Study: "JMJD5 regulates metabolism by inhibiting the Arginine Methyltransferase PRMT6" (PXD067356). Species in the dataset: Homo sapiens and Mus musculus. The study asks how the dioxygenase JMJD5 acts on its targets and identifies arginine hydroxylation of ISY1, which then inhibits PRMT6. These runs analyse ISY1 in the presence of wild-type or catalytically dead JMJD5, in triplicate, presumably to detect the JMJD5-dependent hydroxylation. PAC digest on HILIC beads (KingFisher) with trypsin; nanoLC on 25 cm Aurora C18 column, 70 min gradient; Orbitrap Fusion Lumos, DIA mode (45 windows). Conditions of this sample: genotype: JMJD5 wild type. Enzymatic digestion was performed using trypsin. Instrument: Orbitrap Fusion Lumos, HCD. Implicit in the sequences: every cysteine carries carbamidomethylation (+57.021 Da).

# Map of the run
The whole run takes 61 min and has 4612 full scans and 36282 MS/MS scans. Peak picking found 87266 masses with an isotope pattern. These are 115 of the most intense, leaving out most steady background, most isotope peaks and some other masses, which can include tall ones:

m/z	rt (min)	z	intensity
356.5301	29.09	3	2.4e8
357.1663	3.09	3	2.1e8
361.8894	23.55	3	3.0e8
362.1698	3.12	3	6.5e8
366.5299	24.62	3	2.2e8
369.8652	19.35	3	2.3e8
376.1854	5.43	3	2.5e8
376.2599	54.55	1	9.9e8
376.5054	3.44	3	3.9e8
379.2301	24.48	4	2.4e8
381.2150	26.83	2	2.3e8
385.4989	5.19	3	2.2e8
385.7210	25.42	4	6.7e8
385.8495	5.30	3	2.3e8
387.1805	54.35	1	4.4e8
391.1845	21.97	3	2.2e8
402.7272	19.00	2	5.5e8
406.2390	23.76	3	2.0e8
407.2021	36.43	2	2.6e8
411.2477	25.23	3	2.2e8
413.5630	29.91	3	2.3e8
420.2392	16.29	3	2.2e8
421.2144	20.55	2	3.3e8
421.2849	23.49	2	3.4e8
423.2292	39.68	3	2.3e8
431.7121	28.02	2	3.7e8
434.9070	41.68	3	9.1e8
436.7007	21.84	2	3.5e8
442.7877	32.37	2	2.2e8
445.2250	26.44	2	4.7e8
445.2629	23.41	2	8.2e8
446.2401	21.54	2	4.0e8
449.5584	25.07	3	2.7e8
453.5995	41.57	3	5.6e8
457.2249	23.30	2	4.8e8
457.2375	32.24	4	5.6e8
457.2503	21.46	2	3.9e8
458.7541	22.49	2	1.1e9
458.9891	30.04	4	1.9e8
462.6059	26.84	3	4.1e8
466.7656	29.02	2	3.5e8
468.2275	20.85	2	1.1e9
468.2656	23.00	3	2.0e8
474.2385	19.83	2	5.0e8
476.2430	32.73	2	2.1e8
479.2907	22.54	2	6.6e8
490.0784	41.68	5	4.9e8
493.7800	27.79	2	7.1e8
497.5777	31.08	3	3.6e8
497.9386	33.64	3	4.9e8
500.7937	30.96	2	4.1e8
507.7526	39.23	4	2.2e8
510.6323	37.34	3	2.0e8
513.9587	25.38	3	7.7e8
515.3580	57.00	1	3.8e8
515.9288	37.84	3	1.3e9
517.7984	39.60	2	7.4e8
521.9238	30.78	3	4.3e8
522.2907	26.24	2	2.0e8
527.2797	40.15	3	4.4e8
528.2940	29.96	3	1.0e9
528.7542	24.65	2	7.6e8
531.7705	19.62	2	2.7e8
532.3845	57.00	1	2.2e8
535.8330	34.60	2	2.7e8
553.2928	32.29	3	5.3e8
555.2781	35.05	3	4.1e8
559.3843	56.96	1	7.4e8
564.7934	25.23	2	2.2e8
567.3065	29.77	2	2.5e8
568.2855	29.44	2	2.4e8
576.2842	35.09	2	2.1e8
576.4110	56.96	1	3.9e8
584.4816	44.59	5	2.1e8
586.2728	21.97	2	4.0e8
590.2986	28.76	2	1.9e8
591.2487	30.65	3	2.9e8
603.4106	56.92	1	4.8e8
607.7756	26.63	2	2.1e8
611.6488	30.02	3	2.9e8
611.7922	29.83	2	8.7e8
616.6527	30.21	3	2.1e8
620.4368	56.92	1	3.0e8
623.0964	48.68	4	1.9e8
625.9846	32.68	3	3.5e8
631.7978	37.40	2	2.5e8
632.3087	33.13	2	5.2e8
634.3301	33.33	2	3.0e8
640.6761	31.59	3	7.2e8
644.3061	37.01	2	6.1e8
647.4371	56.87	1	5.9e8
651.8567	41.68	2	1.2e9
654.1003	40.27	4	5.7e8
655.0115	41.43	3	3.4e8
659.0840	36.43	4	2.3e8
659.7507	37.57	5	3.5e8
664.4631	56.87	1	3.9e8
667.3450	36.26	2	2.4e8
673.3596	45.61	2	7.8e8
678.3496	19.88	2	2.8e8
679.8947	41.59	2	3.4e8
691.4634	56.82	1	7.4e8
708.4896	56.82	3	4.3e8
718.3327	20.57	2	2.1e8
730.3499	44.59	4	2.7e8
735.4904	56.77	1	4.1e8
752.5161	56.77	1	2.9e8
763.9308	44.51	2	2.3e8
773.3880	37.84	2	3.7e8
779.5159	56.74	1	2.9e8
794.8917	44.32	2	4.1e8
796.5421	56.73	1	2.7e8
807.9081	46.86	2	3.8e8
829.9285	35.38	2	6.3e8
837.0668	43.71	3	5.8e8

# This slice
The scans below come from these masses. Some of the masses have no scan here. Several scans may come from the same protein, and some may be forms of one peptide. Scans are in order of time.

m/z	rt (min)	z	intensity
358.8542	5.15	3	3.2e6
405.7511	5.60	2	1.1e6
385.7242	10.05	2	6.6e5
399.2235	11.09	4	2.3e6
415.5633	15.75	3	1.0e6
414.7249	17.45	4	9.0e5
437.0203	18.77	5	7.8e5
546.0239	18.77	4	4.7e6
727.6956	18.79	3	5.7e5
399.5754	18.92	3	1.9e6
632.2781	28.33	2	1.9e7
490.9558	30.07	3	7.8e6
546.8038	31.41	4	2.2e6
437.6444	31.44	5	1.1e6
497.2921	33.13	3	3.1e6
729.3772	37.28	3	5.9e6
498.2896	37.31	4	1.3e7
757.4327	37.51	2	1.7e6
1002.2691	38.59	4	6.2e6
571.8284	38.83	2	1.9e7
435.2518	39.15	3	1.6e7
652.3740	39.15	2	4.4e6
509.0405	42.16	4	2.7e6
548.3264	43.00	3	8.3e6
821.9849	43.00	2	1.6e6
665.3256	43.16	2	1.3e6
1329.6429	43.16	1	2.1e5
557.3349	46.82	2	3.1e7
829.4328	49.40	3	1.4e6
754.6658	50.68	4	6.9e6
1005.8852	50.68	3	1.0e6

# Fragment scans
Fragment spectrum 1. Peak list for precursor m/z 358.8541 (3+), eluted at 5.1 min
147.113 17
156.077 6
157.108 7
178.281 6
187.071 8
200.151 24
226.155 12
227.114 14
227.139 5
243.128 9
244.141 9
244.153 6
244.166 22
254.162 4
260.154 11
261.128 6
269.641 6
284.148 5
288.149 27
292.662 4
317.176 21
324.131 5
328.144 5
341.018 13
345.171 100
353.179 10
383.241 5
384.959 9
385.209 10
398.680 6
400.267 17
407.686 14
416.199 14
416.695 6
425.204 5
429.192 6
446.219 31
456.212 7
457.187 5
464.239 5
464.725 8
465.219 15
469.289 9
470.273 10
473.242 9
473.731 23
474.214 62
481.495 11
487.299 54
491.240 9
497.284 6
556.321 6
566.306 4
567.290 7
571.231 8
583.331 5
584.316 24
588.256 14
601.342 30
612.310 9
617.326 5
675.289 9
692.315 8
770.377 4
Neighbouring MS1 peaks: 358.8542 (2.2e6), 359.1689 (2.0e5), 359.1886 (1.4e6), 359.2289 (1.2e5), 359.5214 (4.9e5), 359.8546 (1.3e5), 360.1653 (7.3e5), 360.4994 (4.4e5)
Peak labels:
| m/z | ion |
|---|---|
| 147.113 | y1 |
| 244.166 | y2 |
| 400.267 | y3 |
| 487.299 | y4 |
| 244.153 | y4++ |
| 601.342 | y5 |
| 288.149 | b2 |
| 345.171 | b3 |
| 474.214 | b4 |
| 588.256 | b5 |
| 675.289 | b6 |
| 416.199 | b7++ |
| 464.725 | b8++ |
| 226.155 | y2-H2O |
| 227.139 | y2-NH3 |
| 383.241 | y3-NH3 |
| 469.289 | y4-H2O |
| 470.273 | y4-NH3 |
| 583.331 | y5-H2O |
| 584.316 | y5-NH3 |
| 292.662 | y5-NH3++ |
| 770.377 | y7-NH3 |
| 328.144 | b3-NH3 |
| 457.187 | b4-NH3 |
| 571.231 | b5-NH3 |
| 407.686 | b7-NH3++ |
| 456.212 | b8-NH3++ |
| 260.154 | a2 |
| 317.176 | a3 |
| 446.219 | a4 |
| 353.179 | p-NH3+++ |
| 187.071 | internal-GE |
| 244.141 | internal-SR |
| 254.162 | internal-RP |
Candidate peptides:
  RMGENSRPK	99%

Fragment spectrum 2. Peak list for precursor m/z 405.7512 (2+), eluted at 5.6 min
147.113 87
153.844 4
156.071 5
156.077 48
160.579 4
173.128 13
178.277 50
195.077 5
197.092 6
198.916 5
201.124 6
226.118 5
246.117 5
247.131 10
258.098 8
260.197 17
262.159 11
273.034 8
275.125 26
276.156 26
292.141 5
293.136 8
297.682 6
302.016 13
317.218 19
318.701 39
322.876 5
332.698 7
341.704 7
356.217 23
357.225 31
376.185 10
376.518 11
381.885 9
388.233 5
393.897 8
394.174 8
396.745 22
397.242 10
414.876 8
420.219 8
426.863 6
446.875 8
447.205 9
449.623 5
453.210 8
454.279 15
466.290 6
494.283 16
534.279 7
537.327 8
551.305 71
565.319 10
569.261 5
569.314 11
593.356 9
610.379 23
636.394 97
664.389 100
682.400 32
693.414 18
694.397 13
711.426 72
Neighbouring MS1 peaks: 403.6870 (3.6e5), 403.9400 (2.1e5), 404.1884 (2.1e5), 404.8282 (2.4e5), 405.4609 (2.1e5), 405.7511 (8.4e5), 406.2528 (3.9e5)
Peak labels:
| m/z | ion |
|---|---|
| 147.113 | y1 |
| 260.197 | y2 |
| 317.218 | y3 |
| 454.279 | y4 |
| 610.379 | y5 |
| 711.426 | y6 |
| 356.217 | y6++ |
| 201.124 | b2 |
| 357.225 | b3 |
| 494.283 | b4 |
| 551.305 | b5 |
| 276.156 | b5++ |
| 664.389 | b6 |
| 332.698 | b6++ |
| 593.356 | y5-NH3 |
| 693.414 | y6-H2O |
| 694.397 | y6-NH3 |
| 534.279 | b5-NH3 |
| 173.128 | a2 |
| 466.290 | a4 |
| 636.394 | a6 |
| 396.745 | p-H2O++ |
| 397.242 | p-NH3++ |
Candidate peptides:
  VTRHGLK	99%

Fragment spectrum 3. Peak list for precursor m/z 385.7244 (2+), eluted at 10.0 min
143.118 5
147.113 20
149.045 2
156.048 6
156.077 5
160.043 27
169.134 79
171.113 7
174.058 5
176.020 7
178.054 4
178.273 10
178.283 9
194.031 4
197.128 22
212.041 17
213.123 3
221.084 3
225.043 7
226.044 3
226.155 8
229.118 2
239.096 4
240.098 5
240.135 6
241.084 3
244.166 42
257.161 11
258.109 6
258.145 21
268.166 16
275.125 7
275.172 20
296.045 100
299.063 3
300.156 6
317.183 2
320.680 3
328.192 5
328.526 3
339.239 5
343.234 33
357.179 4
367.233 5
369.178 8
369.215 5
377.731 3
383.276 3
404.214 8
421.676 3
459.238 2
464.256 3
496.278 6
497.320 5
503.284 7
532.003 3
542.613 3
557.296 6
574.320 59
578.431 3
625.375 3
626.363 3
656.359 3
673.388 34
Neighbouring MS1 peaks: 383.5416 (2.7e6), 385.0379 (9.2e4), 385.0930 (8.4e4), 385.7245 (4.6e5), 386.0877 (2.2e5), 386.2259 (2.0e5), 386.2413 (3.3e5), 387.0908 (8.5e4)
Peak labels:
| m/z | ion |
|---|---|
| 147.113 | y1 |
| 275.172 | y2 |
| 404.214 | y3 |
| 503.284 | y4 |
| 574.320 | y5 |
| 673.388 | y6 |
| 197.128 | b2 |
| 268.166 | b3 |
| 367.233 | b4 |
| 496.278 | b5 |
| 257.161 | y2-H2O |
| 258.145 | y2-NH3 |
| 557.296 | y5-NH3 |
| 656.359 | y6-NH3 |
| 328.192 | y6-H2O++ |
| 169.134 | a2 |
| 339.239 | a4 |
| 143.118 | internal-VA-CO |
| 171.113 | internal-VA |
| 229.118 | internal-VE |
| 240.098 | internal-EQ-H2O |
| 258.109 | internal-EQ |
| 300.156 | internal-AVE |
| 357.179 | internal-VEQ |
Candidate peptides:
  PVAVEQK	99%

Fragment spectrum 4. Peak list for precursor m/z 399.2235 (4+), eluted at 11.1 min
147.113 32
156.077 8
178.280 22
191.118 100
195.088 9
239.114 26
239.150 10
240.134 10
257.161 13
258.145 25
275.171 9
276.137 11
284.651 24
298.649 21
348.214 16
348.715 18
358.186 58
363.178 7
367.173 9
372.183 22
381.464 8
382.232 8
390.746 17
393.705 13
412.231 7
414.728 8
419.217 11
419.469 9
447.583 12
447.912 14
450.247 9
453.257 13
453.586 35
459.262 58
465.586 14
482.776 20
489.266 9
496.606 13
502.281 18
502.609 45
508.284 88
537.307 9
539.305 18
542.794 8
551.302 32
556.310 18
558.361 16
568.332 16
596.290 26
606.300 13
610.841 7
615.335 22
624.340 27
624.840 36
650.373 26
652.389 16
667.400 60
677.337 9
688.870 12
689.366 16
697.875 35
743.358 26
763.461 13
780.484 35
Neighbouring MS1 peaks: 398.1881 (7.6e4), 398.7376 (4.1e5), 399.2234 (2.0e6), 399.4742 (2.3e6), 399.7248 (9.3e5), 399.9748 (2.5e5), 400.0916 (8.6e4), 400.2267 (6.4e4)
Peak labels:
| m/z | ion |
|---|---|
| 147.113 | y1 |
| 275.171 | y2 |
| 412.231 | y3 |
| 568.332 | y4 |
| 667.400 | y5 |
| 780.484 | y6 |
| 390.746 | y6++ |
| 459.262 | y11+++ |
| 508.284 | y12+++ |
| 381.464 | y12++++ |
| 677.337 | b6 |
| 257.161 | y2-H2O |
| 258.145 | y2-NH3 |
| 551.302 | y4-NH3 |
| 650.373 | y5-NH3 |
| 763.461 | y6-NH3 |
| 382.232 | y6-NH3++ |
| 537.307 | y9-H2O++ |
| 191.118 | a2 |
Candidate peptides:
  AFQRSSHLVRHQK	99%

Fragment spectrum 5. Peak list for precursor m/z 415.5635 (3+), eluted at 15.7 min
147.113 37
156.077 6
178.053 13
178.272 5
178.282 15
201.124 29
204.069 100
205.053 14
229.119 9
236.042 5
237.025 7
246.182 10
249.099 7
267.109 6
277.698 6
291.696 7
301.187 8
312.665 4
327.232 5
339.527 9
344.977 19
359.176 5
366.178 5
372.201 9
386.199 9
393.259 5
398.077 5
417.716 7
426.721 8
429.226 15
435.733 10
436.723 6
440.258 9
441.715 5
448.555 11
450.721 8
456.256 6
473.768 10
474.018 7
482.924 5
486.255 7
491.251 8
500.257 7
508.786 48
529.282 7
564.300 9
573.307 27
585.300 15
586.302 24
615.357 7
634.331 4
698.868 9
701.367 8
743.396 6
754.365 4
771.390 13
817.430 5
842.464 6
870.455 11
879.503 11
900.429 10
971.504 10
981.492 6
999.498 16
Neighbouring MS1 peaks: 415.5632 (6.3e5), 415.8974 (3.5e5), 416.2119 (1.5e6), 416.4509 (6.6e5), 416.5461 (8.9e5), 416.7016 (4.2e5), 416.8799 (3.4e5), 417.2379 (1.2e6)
Peak labels:
| m/z | ion |
|---|---|
| 147.113 | y1 |
| 246.182 | y2 |
| 879.503 | y7 |
| 440.258 | y7++ |
| 508.786 | y8++ |
| 339.527 | y8+++ |
| 573.307 | y9++ |
| 229.119 | b2 |
| 366.178 | b3 |
| 426.721 | b7++ |
| 999.498 | b8 |
| 500.257 | b8++ |
| 564.300 | y9-H2O++ |
| 417.716 | b7-H2O++ |
| 981.492 | b8-H2O |
| 491.251 | b8-H2O++ |
| 201.124 | a2 |
| 971.504 | a8 |
Candidate peptides:
  VEHQRTTFVK	99%

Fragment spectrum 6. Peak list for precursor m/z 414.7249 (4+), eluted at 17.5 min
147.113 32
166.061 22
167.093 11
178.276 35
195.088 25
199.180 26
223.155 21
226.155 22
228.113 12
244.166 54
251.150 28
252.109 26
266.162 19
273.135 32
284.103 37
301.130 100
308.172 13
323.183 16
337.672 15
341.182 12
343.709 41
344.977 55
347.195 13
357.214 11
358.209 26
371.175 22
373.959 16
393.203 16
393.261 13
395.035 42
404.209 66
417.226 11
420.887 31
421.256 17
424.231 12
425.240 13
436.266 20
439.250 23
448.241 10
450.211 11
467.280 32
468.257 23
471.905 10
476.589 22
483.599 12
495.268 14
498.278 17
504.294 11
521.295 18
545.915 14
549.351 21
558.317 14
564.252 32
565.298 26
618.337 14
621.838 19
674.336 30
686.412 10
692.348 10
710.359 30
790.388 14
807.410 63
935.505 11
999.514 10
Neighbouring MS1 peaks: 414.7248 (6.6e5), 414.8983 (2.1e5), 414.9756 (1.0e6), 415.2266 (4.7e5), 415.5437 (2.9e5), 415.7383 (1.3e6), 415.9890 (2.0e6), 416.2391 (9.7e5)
Peak labels:
| m/z | ion |
|---|---|
| 147.113 | y1 |
| 244.166 | y2 |
| 358.209 | y3 |
| 495.268 | y4 |
| 710.359 | y6 |
| 807.410 | y7 |
| 404.209 | y7++ |
| 935.505 | y8 |
| 468.257 | y8++ |
| 565.298 | y10++ |
| 621.838 | y11++ |
| 498.278 | y13+++ |
| 373.959 | y13++++ |
| 301.130 | b2 |
| 425.240 | b7++ |
| 226.155 | y2-H2O |
| 341.182 | y3-NH3 |
| 692.348 | y6-H2O |
| 790.388 | y7-NH3 |
| 273.135 | a2 |
| 308.172 | internal-LGH |
| 323.183 | internal-GHK |
| 421.256 | internal-HLLG |
| 436.266 | internal-LGHK |
| 450.211 | internal-PSQH |
| 564.252 | internal-PSQHN |
Candidate peptides:
  YHLLGHKPSQHNPK	99%

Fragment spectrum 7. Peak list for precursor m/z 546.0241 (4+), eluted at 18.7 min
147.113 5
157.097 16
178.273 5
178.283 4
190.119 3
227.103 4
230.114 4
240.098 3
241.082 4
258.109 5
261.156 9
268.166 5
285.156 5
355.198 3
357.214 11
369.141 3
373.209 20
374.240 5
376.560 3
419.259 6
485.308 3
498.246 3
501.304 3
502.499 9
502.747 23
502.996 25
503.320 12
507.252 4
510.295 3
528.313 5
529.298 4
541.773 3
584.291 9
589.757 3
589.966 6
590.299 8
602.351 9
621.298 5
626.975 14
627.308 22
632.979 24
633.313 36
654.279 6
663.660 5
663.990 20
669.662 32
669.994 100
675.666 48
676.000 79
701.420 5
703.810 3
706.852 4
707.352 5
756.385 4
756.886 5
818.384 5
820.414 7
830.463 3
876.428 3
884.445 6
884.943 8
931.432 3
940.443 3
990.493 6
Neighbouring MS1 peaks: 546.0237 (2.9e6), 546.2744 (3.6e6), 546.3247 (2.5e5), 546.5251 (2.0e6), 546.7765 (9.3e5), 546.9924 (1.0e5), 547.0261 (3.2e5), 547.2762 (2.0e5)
Peak labels:
| m/z | ion |
|---|---|
| 147.113 | y1 |
| 373.209 | y3 |
| 501.304 | y4 |
| 602.351 | y5 |
| 701.420 | y6 |
| 830.463 | y7 |
| 990.493 | y8 |
| 706.852 | y11++ |
| 756.385 | y12++ |
| 820.414 | y13++ |
| 884.445 | y14++ |
| 589.966 | y14+++ |
| 632.979 | y15+++ |
| 675.666 | y16+++ |
| 157.097 | b2 |
| 285.156 | b3 |
| 355.198 | y3-H2O |
| 541.773 | p-NH3++++ |
| 590.299 | y14+++ isotope |
| 633.313 | y15+++ isotope |
| 676.000 | y16+++ isotope |
| 707.352 | y11++ isotope |
| 756.886 | y12++ isotope |
| 884.943 | y14++ isotope |
Candidate peptides:
  GVQEQQVRHECEVTKPEK	99%

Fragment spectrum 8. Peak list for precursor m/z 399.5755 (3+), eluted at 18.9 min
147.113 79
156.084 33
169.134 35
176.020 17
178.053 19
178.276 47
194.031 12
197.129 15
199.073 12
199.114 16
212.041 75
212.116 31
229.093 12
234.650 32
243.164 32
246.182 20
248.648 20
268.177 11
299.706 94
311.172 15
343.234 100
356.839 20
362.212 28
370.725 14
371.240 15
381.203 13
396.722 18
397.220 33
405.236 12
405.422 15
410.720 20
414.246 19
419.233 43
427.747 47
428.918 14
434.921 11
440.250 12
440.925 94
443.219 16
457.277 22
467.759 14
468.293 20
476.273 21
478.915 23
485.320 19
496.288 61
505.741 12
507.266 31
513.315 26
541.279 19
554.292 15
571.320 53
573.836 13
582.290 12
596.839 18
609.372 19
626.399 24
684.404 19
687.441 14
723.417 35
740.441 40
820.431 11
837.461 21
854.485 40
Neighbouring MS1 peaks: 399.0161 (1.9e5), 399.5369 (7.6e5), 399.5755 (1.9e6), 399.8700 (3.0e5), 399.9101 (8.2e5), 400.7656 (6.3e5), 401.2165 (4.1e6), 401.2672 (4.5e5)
Peak labels:
| m/z | ion |
|---|---|
| 147.113 | y1 |
| 246.182 | y2 |
| 343.234 | y3 |
| 457.277 | y4 |
| 571.320 | y5 |
| 684.404 | y6 |
| 414.246 | b3 |
| 513.315 | b4 |
| 626.399 | b5 |
| 740.441 | b6 |
| 370.725 | b6++ |
| 854.485 | b7 |
| 427.747 | b7++ |
| 476.273 | b8++ |
| 440.250 | y4-NH3 |
| 554.292 | y5-NH3 |
| 268.177 | b2-NH3 |
| 397.220 | b3-NH3 |
| 199.114 | b3-NH3++ |
| 496.288 | b4-NH3 |
| 248.648 | b4-NH3++ |
| 609.372 | b5-NH3 |
| 723.417 | b6-NH3 |
| 362.212 | b6-NH3++ |
| 837.461 | b7-NH3 |
| 419.233 | b7-NH3++ |
| 467.759 | b8-NH3++ |
| 485.320 | a4 |
| 169.134 | internal-PV-CO |
| 197.129 | internal-PV |
| 229.093 | internal-NN |
| 311.172 | internal-NPV |
Candidate peptides:
  KREVLNNPVK	99%

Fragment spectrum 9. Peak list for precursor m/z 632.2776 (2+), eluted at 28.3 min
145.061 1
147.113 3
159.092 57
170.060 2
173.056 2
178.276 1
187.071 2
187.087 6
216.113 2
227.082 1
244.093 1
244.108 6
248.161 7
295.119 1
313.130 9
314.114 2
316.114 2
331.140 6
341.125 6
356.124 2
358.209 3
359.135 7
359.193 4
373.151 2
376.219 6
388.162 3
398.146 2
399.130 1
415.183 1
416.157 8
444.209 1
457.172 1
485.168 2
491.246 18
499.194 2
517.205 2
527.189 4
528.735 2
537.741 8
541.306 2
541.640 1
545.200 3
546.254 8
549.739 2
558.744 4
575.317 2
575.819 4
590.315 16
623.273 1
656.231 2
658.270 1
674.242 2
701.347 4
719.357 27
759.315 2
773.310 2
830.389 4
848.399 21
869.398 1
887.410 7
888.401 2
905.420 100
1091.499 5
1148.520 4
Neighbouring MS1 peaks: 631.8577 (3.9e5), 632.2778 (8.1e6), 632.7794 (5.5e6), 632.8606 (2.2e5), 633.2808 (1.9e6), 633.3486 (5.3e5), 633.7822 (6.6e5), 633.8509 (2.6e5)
Peak labels:
| m/z | ion |
|---|---|
| 147.113 | y1 |
| 590.315 | y5 |
| 719.357 | y6 |
| 848.399 | y7 |
| 1148.520 | y9 |
| 416.157 | b3 |
| 545.200 | b4 |
| 674.242 | b5 |
| 701.347 | y6-H2O |
| 830.389 | y7-H2O |
| 398.146 | b3-H2O |
| 527.189 | b4-H2O |
| 656.231 | b5-H2O |
| 388.162 | a3 |
| 517.205 | a4 |
| 623.273 | p-H2O++ |
| 444.209 | internal-LENS |
Candidate peptides:
  DYHEELENSK	50%
  DYHELEENSK	25%
The order of two neighbouring residues is in doubt.

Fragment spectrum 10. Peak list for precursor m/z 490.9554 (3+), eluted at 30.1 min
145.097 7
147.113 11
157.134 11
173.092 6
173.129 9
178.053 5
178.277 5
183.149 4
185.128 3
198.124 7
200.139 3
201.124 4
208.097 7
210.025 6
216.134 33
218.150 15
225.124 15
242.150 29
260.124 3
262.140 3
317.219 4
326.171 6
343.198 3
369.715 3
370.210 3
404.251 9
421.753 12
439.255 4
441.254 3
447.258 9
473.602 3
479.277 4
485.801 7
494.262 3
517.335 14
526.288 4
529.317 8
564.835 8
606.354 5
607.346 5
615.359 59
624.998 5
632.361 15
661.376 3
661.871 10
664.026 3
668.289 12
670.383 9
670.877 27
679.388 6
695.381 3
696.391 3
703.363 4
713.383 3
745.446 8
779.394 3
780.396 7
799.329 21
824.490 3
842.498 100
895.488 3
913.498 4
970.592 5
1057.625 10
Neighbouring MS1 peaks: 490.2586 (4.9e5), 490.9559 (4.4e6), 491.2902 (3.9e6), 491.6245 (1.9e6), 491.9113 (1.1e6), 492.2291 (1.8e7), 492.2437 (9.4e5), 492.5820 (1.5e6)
Peak labels:
| m/z | ion |
|---|---|
| 147.113 | y1 |
| 218.150 | y2 |
| 317.219 | y3 |
| 404.251 | y4 |
| 517.335 | y5 |
| 632.361 | y6 |
| 745.446 | y7 |
| 842.498 | y8 |
| 421.753 | y8++ |
| 970.592 | y9 |
| 485.801 | y9++ |
| 1057.625 | y10 |
| 529.317 | y10++ |
| 564.835 | y11++ |
| 615.359 | y12++ |
| 679.388 | y13++ |
| 242.150 | b2 |
| 343.198 | b3 |
| 200.139 | y2-H2O |
| 201.124 | y2-NH3 |
| 824.490 | y8-H2O |
| 606.354 | y12-H2O++ |
| 670.383 | y13-H2O++ |
| 670.877 | y13-NH3++ |
| 225.124 | b2-NH3 |
| 326.171 | b3-NH3 |
| 145.097 | internal-TA-CO |
| 173.092 | internal-TA |
| 198.124 | internal-SK-H2O |
| 216.134 | internal-SK |
| 260.124 | internal-TAS |
| 439.255 | internal-PIDL |
| 526.288 | internal-PIDLS |
Candidate peptides:
  LQTASKPIDLSVAK	99%

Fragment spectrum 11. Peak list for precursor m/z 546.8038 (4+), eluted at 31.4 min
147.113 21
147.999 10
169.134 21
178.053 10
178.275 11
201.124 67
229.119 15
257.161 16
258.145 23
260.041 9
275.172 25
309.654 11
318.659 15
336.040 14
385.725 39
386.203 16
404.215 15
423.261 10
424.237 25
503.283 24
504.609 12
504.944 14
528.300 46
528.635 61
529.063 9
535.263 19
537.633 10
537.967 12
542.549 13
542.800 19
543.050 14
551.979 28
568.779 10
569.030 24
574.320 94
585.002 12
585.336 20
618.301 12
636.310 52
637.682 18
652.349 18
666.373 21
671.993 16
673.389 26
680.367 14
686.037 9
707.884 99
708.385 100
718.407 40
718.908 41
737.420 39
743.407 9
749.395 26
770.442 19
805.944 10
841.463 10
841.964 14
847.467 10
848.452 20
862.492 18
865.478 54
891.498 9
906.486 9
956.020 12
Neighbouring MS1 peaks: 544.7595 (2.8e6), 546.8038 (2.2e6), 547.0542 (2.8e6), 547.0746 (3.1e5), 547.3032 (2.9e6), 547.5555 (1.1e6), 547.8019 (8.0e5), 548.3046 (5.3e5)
Against scan 3, this peptide measures about 1413.75 Da heavier. Shared peaks include that scan's y1, y2, y3, y4, y5 and y6.
Peak labels:
| m/z | ion |
|---|---|
| 147.113 | y1 |
| 275.172 | y2 |
| 404.215 | y3 |
| 503.283 | y4 |
| 574.320 | y5 |
| 673.389 | y6 |
| 770.442 | y7 |
| 385.725 | y7++ |
| 718.407 | y12++ |
| 535.263 | b4 |
| 636.310 | b5 |
| 318.659 | b5++ |
| 749.395 | b6 |
| 707.884 | b11++ |
| 504.609 | b12+++ |
| 805.944 | b13++ |
| 537.633 | b13+++ |
| 841.463 | b14++ |
| 257.161 | y2-H2O |
| 258.145 | y2-NH3 |
| 386.203 | y3-H2O |
| 618.301 | b5-H2O |
| 309.654 | b5-H2O++ |
| 542.549 | p-NH3++++ |
| 201.124 | internal-VE-CO |
| 229.119 | internal-VE |
| 504.944 | b12+++ isotope |
| 537.967 | b13+++ isotope |
| 542.800 | p-NH3++++ isotope |
| 543.050 | p-NH3++++ 2nd isotope |
| 708.385 | b11++ isotope |
| 718.908 | y12++ isotope |
| 841.964 | b14++ isotope |
Candidate peptides:
  SRYQTLYARFKPVAVEQK	99%

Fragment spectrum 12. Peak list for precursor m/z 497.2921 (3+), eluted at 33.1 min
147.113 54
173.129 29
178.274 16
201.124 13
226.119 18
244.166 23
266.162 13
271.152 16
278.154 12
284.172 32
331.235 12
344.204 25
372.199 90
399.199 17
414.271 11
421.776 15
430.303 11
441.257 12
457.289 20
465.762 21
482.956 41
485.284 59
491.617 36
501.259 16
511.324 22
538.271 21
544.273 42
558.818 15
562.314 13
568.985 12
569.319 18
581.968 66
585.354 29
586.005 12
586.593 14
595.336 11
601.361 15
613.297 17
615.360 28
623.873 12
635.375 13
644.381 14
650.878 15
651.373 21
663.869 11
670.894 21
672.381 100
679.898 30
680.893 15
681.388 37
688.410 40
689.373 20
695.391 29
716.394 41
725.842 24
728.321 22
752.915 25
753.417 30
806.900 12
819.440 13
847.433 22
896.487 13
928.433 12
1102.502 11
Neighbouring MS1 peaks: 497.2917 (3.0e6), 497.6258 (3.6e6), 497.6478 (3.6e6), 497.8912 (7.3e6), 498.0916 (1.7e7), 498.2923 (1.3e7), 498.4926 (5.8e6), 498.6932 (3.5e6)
Peak labels: nothing assigned
Candidate peptides: not identified

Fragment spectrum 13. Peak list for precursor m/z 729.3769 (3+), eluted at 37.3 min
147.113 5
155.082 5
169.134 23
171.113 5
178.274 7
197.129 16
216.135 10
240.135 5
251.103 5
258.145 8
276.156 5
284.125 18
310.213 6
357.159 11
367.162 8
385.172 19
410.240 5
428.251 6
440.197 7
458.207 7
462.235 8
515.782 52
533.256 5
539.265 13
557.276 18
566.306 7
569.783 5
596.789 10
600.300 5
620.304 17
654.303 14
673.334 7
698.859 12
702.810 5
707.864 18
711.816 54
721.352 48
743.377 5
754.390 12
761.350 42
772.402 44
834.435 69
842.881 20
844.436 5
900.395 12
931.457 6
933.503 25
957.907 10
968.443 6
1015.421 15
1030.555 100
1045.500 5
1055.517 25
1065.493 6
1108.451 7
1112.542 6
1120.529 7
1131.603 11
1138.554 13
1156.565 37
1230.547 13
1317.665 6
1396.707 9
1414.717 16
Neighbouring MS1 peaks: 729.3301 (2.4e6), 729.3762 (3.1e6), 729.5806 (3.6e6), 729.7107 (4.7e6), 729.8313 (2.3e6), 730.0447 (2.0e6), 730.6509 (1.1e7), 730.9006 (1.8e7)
Peak labels:
| m/z | ion |
|---|---|
| 147.113 | y1 |
| 276.156 | y2 |
| 462.235 | y3 |
| 620.304 | y5 |
| 721.352 | y6 |
| 834.435 | y7 |
| 933.503 | y8 |
| 1030.555 | y9 |
| 515.782 | y9++ |
| 1131.603 | y10 |
| 566.306 | y10++ |
| 1317.665 | y12 |
| 1414.717 | y13 |
| 707.864 | y13++ |
| 216.135 | b2 |
| 673.334 | b6 |
| 772.402 | b7 |
| 1055.517 | b10 |
| 1156.565 | b11 |
| 258.145 | y2-H2O |
| 1396.707 | y13-H2O |
| 698.859 | y13-H2O++ |
| 754.390 | b7-H2O |
| 1138.554 | b11-H2O |
| 569.783 | b11-H2O++ |
| 155.082 | internal-PG |
| 169.134 | internal-VP-CO |
| 197.129 | internal-VP |
| 284.125 | internal-PGE |
| 310.213 | internal-PVL |
| 357.159 | internal-PMQ |
| 385.172 | internal-PGET |
| 458.207 | internal-PMQT |
| 557.276 | internal-PMQTV |
Candidate peptides:
  SKPMQTVPGETPVLTSAWEK	99%

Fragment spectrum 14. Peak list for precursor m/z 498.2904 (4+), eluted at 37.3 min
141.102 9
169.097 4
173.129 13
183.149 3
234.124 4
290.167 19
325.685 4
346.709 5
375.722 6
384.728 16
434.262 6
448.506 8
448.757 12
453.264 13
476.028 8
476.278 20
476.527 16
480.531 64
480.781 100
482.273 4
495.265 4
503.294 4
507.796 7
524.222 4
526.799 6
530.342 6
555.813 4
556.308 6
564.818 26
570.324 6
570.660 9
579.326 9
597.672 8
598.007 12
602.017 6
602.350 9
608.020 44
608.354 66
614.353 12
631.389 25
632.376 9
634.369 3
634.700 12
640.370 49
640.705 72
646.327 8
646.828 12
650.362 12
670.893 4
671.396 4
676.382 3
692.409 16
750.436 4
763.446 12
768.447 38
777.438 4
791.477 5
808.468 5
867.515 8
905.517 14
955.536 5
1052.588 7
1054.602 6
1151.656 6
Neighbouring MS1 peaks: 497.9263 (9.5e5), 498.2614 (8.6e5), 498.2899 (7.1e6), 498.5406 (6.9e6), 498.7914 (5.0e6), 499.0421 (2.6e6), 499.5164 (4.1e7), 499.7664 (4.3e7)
Peak labels:
| m/z | ion |
|---|---|
| 530.342 | y4 |
| 631.389 | y5 |
| 768.447 | y6 |
| 384.728 | y6++ |
| 867.515 | y7 |
| 434.262 | y7++ |
| 507.796 | y8++ |
| 564.818 | y9++ |
| 614.353 | y10++ |
| 670.893 | y11++ |
| 570.324 | y14+++ |
| 608.020 | y15+++ |
| 640.370 | y16+++ |
| 480.531 | y16++++ |
| 169.097 | b2 |
| 650.362 | b6 |
| 325.685 | b6++ |
| 763.446 | b7 |
| 750.436 | y6-H2O |
| 375.722 | y6-H2O++ |
| 555.813 | y9-H2O++ |
| 556.308 | y9-NH3++ |
| 141.102 | a2 |
| 482.273 | internal-IRPD |
| 579.326 | internal-PIRPD |
| 692.409 | internal-PIRPDI |
| 480.781 | y16++++ isotope |
| 570.660 | y14+++ isotope |
| 608.354 | y15+++ isotope |
| 640.705 | y16+++ isotope |
| 671.396 | y11++ isotope |
Candidate peptides:
  APIRPDIVNFVHTNLRK	99%

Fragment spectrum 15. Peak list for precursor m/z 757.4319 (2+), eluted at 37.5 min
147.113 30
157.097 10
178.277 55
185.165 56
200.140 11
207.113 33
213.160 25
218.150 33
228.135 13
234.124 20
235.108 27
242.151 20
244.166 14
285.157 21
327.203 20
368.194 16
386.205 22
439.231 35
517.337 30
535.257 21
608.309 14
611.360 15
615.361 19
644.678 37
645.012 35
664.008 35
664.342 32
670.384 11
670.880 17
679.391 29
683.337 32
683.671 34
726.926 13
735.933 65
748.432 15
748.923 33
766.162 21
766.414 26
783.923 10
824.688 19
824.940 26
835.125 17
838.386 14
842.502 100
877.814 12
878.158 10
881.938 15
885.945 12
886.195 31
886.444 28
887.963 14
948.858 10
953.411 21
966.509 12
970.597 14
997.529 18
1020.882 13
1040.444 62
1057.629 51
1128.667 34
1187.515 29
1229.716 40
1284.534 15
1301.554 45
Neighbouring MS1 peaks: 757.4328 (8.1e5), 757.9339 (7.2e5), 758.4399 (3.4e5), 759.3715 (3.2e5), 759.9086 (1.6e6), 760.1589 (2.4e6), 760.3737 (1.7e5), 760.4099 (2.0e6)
Relative to scan 10, this peptide measures about 43.00 Da heavier. Shared peaks include scan 10's y1, y2, y5, y8, y9, y10, y12++ and y13++. Shifted by that mass: scan 10's b2 to 285.157, b3 to 386.205.
Peak labels:
| m/z | ion |
|---|---|
| 147.113 | y1 |
| 218.150 | y2 |
| 517.337 | y5 |
| 842.502 | y8 |
| 970.597 | y9 |
| 1057.629 | y10 |
| 1128.667 | y11 |
| 1229.716 | y12 |
| 615.361 | y12++ |
| 679.391 | y13++ |
| 157.097 | b1 |
| 285.157 | b2 |
| 386.205 | b3 |
| 997.529 | b9 |
| 200.140 | y2-H2O |
| 670.384 | y13-H2O++ |
| 670.880 | y13-NH3++ |
| 368.194 | b3-H2O |
| 439.231 | b4-H2O |
| 748.432 | p-H2O++ |
| 748.923 | p-NH3++ |
Candidate peptides:
  [+43.0058]-LQTASKPIDLSVAK	90%

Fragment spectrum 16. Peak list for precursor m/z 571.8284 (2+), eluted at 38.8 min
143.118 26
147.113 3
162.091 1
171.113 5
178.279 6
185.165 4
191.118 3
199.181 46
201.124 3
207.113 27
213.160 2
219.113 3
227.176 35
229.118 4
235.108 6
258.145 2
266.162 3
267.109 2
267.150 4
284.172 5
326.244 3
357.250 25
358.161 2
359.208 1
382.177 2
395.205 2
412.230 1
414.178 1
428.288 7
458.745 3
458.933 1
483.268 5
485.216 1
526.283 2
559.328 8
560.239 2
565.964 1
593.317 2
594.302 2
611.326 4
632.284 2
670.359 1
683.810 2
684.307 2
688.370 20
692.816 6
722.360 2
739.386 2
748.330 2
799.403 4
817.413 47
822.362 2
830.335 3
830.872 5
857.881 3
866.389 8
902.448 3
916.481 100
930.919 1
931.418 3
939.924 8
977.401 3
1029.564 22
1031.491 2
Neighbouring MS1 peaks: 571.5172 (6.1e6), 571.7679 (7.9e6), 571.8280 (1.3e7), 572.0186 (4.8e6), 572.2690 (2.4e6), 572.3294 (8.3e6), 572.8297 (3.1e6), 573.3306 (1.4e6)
Peak labels:
| m/z | ion |
|---|---|
| 147.113 | y1 |
| 357.250 | y3 |
| 428.288 | y4 |
| 559.328 | y5 |
| 688.370 | y6 |
| 817.413 | y7 |
| 916.481 | y8 |
| 458.745 | y8++ |
| 1029.564 | y9 |
| 227.176 | b2 |
| 326.244 | b3 |
| 670.359 | y6-H2O |
| 799.403 | y7-H2O |
| 199.181 | a2 |
| 185.165 | internal-LV-CO |
| 201.124 | internal-VE-CO |
| 213.160 | internal-LV |
| 229.118 | internal-VE |
| 358.161 | internal-VEE |
Candidate peptides:
  ILVEEMAPLK	99%
Probable second peptide in the scan: GLSFFAFEHSEEYQQAQHK (4+, m/z 571.52): b2 171.113, b3 258.145, y2 284.172, y3 412.230, y4 483.268, y5 611.326, y6 739.386, y7 902.448, y8 1031.491

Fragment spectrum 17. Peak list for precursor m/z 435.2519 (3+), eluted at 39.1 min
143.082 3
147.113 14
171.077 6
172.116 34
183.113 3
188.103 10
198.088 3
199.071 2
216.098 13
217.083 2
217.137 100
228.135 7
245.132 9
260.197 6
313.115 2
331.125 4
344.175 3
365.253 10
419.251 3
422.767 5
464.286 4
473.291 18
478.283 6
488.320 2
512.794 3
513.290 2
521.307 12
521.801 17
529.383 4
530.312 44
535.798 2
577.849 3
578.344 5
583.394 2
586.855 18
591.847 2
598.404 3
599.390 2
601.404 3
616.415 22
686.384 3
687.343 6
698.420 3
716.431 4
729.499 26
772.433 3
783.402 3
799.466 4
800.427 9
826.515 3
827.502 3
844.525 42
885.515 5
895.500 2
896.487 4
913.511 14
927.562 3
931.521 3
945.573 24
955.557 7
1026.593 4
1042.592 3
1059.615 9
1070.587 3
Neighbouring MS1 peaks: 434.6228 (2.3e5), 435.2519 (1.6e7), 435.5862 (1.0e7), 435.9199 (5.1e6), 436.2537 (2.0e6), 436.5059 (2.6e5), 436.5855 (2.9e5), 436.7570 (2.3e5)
Peak labels:
| m/z | ion |
|---|---|
| 147.113 | y1 |
| 260.197 | y2 |
| 529.383 | y4 |
| 616.415 | y5 |
| 729.499 | y6 |
| 365.253 | y6++ |
| 844.525 | y7 |
| 422.767 | y7++ |
| 945.573 | y8 |
| 473.291 | y8++ |
| 1059.615 | y9 |
| 530.312 | y9++ |
| 586.855 | y10++ |
| 245.132 | b2 |
| 598.404 | y5-H2O |
| 599.390 | y5-NH3 |
| 826.515 | y7-H2O |
| 827.502 | y7-NH3 |
| 927.562 | y8-H2O |
| 464.286 | y8-H2O++ |
| 1042.592 | y9-NH3 |
| 521.307 | y9-H2O++ |
| 521.801 | y9-NH3++ |
| 577.849 | y10-H2O++ |
| 578.344 | y10-NH3++ |
| 217.137 | a2 |
| 188.103 | internal-NT-CO |
| 198.088 | internal-NT-H2O |
| 199.071 | internal-TD-H2O |
| 216.098 | internal-NT |
| 217.083 | internal-TD |
| 228.135 | internal-IN |
| 313.115 | internal-NTD-H2O |
| 331.125 | internal-NTD |
Candidate peptides:
  MINTDLSRILK	99%

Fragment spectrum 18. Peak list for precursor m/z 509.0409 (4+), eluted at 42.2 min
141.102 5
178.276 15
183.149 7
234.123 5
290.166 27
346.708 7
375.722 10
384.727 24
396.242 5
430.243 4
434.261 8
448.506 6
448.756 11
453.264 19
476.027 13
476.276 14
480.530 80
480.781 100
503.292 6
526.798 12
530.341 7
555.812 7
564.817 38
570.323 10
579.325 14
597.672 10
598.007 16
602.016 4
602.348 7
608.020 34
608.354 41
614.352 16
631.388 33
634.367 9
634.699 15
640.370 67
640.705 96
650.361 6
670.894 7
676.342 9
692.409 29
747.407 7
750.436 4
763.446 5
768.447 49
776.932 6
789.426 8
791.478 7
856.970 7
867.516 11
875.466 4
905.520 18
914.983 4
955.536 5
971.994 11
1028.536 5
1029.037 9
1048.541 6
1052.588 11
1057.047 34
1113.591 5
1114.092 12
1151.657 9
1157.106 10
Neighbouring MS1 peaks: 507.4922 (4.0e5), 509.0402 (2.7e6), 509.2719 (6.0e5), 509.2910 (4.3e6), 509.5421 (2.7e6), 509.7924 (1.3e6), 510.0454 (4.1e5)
Compared with scan 14, this peptide measures about 43.00 Da heavier. Recurring here: scan 14's y7++, y9++, y10++, y11++, y14+++, y15+++, y16+++ and y16++++.
Peak labels:
| m/z | ion |
|---|---|
| 530.341 | y4 |
| 631.388 | y5 |
| 768.447 | y6 |
| 384.727 | y6++ |
| 867.516 | y7 |
| 434.261 | y7++ |
| 564.817 | y9++ |
| 614.352 | y10++ |
| 670.894 | y11++ |
| 776.932 | y13++ |
| 570.323 | y14+++ |
| 608.020 | y15+++ |
| 640.370 | y16+++ |
| 480.530 | y16++++ |
| 905.520 | b8 |
| 453.264 | b8++ |
| 750.436 | y6-H2O |
| 375.722 | y6-H2O++ |
| 555.812 | y9-H2O++ |
| 676.342 | b6-NH3 |
| 789.426 | b7-NH3 |
| 856.970 | b15-H2O++ |
| 579.325 | internal-PIRPD |
| 692.409 | internal-PIRPDI |
| 480.781 | y16++++ isotope |
| 608.354 | y15+++ isotope |
| 640.705 | y16+++ isotope |
Candidate peptides:
  [+43.0058]-APIRPDIVNFVHTNLRK	70%

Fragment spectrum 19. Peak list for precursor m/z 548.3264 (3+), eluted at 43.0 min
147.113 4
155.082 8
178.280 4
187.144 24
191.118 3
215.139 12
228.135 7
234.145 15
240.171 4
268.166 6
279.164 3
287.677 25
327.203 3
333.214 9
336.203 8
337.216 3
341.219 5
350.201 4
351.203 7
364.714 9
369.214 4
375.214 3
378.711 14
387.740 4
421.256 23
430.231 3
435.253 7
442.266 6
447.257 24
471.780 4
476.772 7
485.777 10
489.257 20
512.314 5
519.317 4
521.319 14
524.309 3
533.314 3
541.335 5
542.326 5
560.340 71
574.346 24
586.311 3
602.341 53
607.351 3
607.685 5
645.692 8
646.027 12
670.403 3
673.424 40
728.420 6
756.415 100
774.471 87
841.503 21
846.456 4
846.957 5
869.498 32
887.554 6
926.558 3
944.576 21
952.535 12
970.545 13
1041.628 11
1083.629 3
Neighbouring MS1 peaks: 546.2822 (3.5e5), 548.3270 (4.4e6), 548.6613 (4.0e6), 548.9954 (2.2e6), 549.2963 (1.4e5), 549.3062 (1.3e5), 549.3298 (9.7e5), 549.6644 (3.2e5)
Peak labels:
| m/z | ion |
|---|---|
| 147.113 | y1 |
| 234.145 | y2 |
| 333.214 | y3 |
| 447.257 | y4 |
| 560.340 | y5 |
| 673.424 | y6 |
| 337.216 | y6++ |
| 774.471 | y7 |
| 387.740 | y7++ |
| 887.554 | y8 |
| 944.576 | y9 |
| 1041.628 | y10 |
| 521.319 | y10++ |
| 375.214 | b3 |
| 489.257 | b4 |
| 602.341 | b5 |
| 350.201 | b6++ |
| 756.415 | b7 |
| 378.711 | b7++ |
| 869.498 | b8 |
| 435.253 | b8++ |
| 970.545 | b9 |
| 485.777 | b9++ |
| 1083.629 | b10 |
| 430.231 | y4-NH3 |
| 512.314 | y10-H2O++ |
| 952.535 | b9-H2O |
| 476.772 | b9-H2O++ |
| 533.314 | b10-H2O++ |
| 191.118 | a2 |
| 574.346 | a5 |
| 728.420 | a7 |
| 841.503 | a8 |
| 155.082 | internal-PG |
| 187.144 | internal-IT-CO |
| 215.139 | internal-IT |
| 228.135 | internal-NI |
| 268.166 | internal-IPG |
| 327.203 | internal-LNV |
| 341.219 | internal-LLN |
| 369.214 | internal-PGIT |
| 442.266 | internal-TLLN |
Candidate peptides:
  AFRNIPGITLLNVSK	99%

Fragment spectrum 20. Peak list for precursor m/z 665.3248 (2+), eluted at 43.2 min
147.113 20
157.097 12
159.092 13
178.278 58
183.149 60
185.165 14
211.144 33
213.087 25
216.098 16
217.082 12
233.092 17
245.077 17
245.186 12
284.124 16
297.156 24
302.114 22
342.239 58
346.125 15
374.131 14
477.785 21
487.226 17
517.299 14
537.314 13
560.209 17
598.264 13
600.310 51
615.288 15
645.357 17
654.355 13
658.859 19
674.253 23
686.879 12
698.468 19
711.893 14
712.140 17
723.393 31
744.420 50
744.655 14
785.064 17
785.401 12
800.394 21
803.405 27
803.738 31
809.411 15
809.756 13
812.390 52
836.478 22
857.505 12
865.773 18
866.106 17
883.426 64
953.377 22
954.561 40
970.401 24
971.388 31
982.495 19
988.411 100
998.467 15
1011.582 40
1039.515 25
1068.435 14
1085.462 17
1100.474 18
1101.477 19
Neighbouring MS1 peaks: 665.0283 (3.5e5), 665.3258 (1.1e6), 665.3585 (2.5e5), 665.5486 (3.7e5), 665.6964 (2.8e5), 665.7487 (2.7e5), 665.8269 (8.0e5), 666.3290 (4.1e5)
Peak labels:
| m/z | ion |
|---|---|
| 245.186 | y2 |
| 342.239 | y3 |
| 216.098 | b3 |
| 615.288 | b6 |
| 988.411 | b10 |
| 1085.462 | b11 |
| 883.426 | y8-H2O |
| 998.467 | y9-NH3 |
| 297.156 | b4-H2O |
| 598.264 | b6-NH3 |
| 970.401 | b10-H2O |
| 971.388 | b10-NH3 |
| 1068.435 | b11-NH3 |
| 374.131 | internal-NGSD |
| 487.226 | internal-SVNW |
| 159.092 | immonium W |
Candidate peptides:
  GASVNWNGSDPIL	90%

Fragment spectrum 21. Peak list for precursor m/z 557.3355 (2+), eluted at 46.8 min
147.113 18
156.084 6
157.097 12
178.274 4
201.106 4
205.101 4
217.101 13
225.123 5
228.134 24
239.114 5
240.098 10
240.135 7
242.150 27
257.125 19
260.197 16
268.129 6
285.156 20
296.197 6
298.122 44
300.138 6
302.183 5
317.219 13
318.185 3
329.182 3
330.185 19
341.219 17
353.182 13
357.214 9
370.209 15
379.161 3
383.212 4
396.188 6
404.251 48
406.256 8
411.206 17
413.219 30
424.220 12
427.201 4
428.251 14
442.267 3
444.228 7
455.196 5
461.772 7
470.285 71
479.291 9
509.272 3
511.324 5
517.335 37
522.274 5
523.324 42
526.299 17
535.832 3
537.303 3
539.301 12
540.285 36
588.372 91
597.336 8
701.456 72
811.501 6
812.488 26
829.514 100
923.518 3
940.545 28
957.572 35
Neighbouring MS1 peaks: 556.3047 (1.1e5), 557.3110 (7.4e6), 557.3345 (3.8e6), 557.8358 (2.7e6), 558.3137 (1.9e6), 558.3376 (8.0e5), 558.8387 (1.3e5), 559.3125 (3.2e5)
Peak labels: nothing assigned
Candidate peptides: none found

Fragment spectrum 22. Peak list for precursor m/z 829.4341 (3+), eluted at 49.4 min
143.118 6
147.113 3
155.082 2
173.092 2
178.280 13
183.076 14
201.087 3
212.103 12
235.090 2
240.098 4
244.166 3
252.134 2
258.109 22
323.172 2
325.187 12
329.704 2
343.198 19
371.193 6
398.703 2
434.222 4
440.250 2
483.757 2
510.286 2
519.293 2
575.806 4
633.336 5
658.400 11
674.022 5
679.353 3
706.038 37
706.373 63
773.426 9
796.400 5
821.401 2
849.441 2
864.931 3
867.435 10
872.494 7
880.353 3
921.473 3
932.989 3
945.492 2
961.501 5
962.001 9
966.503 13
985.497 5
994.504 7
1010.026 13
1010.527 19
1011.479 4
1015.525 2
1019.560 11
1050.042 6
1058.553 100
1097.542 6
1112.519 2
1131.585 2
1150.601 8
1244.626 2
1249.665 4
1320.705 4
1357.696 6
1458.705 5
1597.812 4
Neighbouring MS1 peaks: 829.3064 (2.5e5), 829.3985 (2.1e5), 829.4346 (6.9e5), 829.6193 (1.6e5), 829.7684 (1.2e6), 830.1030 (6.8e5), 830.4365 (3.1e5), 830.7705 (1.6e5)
Peak labels:
| m/z | ion |
|---|---|
| 147.113 | y1 |
| 658.400 | y5 |
| 329.704 | y5++ |
| 773.426 | y6 |
| 872.494 | y7 |
| 1019.560 | y8 |
| 510.286 | y8++ |
| 1150.601 | y9 |
| 575.806 | y9++ |
| 1249.665 | y10 |
| 1320.705 | y11 |
| 1597.812 | y13 |
| 932.989 | y16++ |
| 961.501 | y17++ |
| 1010.026 | y18++ |
| 1058.553 | y19++ |
| 201.087 | b2 |
| 258.109 | b3 |
| 371.193 | b4 |
| 183.076 | b2-H2O |
| 240.098 | b3-H2O |
| 173.092 | a2 |
| 343.198 | a4 |
| 155.082 | internal-PG |
| 252.134 | internal-PPG |
| 323.172 | internal-PGPA |
| 325.187 | internal-GPAV |
| 519.293 | internal-PPGPAV |
| 962.001 | y17++ isotope |
| 1010.527 | y18++ isotope |
Candidate peptides:
  EAGIPPGPAVNYAVMFVDNRIQK	99%

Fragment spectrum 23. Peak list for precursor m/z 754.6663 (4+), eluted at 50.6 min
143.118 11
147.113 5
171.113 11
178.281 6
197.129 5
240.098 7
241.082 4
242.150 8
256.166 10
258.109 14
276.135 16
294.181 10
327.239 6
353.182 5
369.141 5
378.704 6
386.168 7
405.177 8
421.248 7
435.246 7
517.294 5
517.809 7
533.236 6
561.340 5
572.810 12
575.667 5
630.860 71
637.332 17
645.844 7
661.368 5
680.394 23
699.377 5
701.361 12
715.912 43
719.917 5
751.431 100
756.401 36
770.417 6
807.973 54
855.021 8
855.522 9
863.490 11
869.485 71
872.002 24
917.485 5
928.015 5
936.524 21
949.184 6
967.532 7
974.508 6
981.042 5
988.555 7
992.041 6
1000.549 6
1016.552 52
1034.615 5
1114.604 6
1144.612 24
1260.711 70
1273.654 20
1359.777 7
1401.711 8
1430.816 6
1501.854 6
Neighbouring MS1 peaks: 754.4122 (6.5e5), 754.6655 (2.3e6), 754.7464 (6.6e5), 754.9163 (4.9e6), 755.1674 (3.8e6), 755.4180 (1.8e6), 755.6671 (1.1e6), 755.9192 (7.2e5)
Peak labels:
| m/z | ion |
|---|---|
| 147.113 | y1 |
| 294.181 | y2 |
| 561.340 | y5 |
| 1034.615 | y9 |
| 517.809 | y9++ |
| 1260.711 | y11 |
| 630.860 | y11++ |
| 1359.777 | y12 |
| 680.394 | y12++ |
| 1430.816 | y13 |
| 715.912 | y13++ |
| 1501.854 | y14 |
| 751.431 | y14++ |
| 807.973 | y15++ |
| 872.002 | y16++ |
| 936.524 | y17++ |
| 1000.549 | y18++ |
| 949.184 | y25+++ |
| 171.113 | b2 |
| 242.150 | b3 |
| 756.401 | b7 |
| 378.704 | b7++ |
| 869.485 | b8 |
| 435.246 | b8++ |
| 1016.552 | b9 |
| 1144.612 | b10 |
| 572.810 | b10++ |
| 1273.654 | b11 |
| 637.332 | b11++ |
| 1401.711 | b12 |
| 701.361 | b12++ |
| 863.490 | y16-NH3++ |
| 928.015 | y17-NH3++ |
| 992.041 | y18-NH3++ |
| 143.118 | a2 |
| 988.555 | a9 |
| 197.129 | internal-VP |
| 240.098 | internal-QE-H2O |
| 256.166 | internal-LAA |
| 258.109 | internal-QE |
| 276.135 | internal-FQ |
| 386.168 | internal-QEQ |
| 405.177 | internal-FQE |
| 533.236 | internal-FQEQ |
Candidate peptides:
  VAATRQEIFQEQLAAVPEFRGLGPLFK	99%

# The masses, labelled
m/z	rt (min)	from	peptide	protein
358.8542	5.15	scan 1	RMGENSRPK	MINDY4
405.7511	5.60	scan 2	VTRHGLK	COPG1
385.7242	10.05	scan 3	PVAVEQK	SKA2
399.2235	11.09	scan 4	AFQRSSHLVRHQK	ZSCAN26
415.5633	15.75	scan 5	VEHQRTTFVK	USP30
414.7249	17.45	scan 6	YHLLGHKPSQHNPK	USP30
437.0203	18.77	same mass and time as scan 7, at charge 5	GVQEQQVRHECEVTKPEK	ZSCAN26
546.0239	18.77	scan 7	GVQEQQVRHECEVTKPEK	ZSCAN26
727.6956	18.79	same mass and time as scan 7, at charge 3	GVQEQQVRHECEVTKPEK	ZSCAN26
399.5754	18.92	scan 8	KREVLNNPVK	CWC25
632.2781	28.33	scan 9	DYHEELENSK (only a guess)	-
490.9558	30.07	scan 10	LQTASKPIDLSVAK	MINDY4
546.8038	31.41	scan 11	SRYQTLYARFKPVAVEQK	SKA2
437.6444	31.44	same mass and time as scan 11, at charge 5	SRYQTLYARFKPVAVEQK	SKA2
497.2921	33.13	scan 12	unassigned	-
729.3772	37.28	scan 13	SKPMQTVPGETPVLTSAWEK	MINDY4
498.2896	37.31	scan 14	APIRPDIVNFVHTNLRK	RPL4
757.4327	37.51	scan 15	[+43.0058]-LQTASKPIDLSVAK	MINDY4
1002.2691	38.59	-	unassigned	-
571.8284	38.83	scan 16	ILVEEMAPLK	ZSCAN26
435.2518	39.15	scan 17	MINTDLSRILK	RPL4
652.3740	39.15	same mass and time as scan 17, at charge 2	MINTDLSRILK	RPL4
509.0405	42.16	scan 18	[+43.0058]-APIRPDIVNFVHTNLRK (uncertain)	RPL4, if the peptide is right
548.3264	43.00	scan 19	AFRNIPGITLLNVSK	RPL4
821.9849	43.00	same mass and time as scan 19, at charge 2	AFRNIPGITLLNVSK	RPL4
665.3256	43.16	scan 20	GASVNWNGSDPIL	MINDY4
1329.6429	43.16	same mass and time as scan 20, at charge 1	GASVNWNGSDPIL	MINDY4
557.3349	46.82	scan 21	unassigned	-
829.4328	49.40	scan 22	EAGIPPGPAVNYAVMFVDNRIQK	C19orf47 (or a close relative)
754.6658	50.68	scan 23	VAATRQEIFQEQLAAVPEFRGLGPLFK	COPG1
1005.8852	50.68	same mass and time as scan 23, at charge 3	VAATRQEIFQEQLAAVPEFRGLGPLFK	COPG1

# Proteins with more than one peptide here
- Scans 1, 10, 13, 15 and 20: 4 peptides of Probable ubiquitin carboxyl-terminal hydrolase MINDY-4 (MINDY4, Q4G0A6). These scans cover residues 162-181, 195-203, 400-413 and 745-757 of its 757 residues.
- Scans 2 and 23: 2 peptides of Coatomer subunit gamma-1 (COPG1, Q9Y678). These scans cover residues 218-224 and 605-631 of its 874 residues.
- Scans 3 and 11: 2 peptides of Spindle and kinetochore-associated protein 2 (SKA2, Q8WVK7). These scans cover residues 55-72 of its 121 residues.
- Scans 4, 7 and 16: 3 peptides of Zinc finger and SCAN domain-containing protein 26 (ZSCAN26, Q16670). These scans cover residues 149-176 and 290-302 of its 478 residues.
- Scans 5 and 6: 2 peptides of Ubiquitin carboxyl-terminal hydrolase 30 (USP30, Q70CQ3). These scans cover residues 301-310 and 356-369 of its 517 residues.
- Scans 14, 17 and 19: 3 peptides of Large ribosomal subunit protein uL4 (RPL4, P36578). These scans cover residues 30-46, 220-234 and 284-294 of its 427 residues. Scan 18 may belong here too.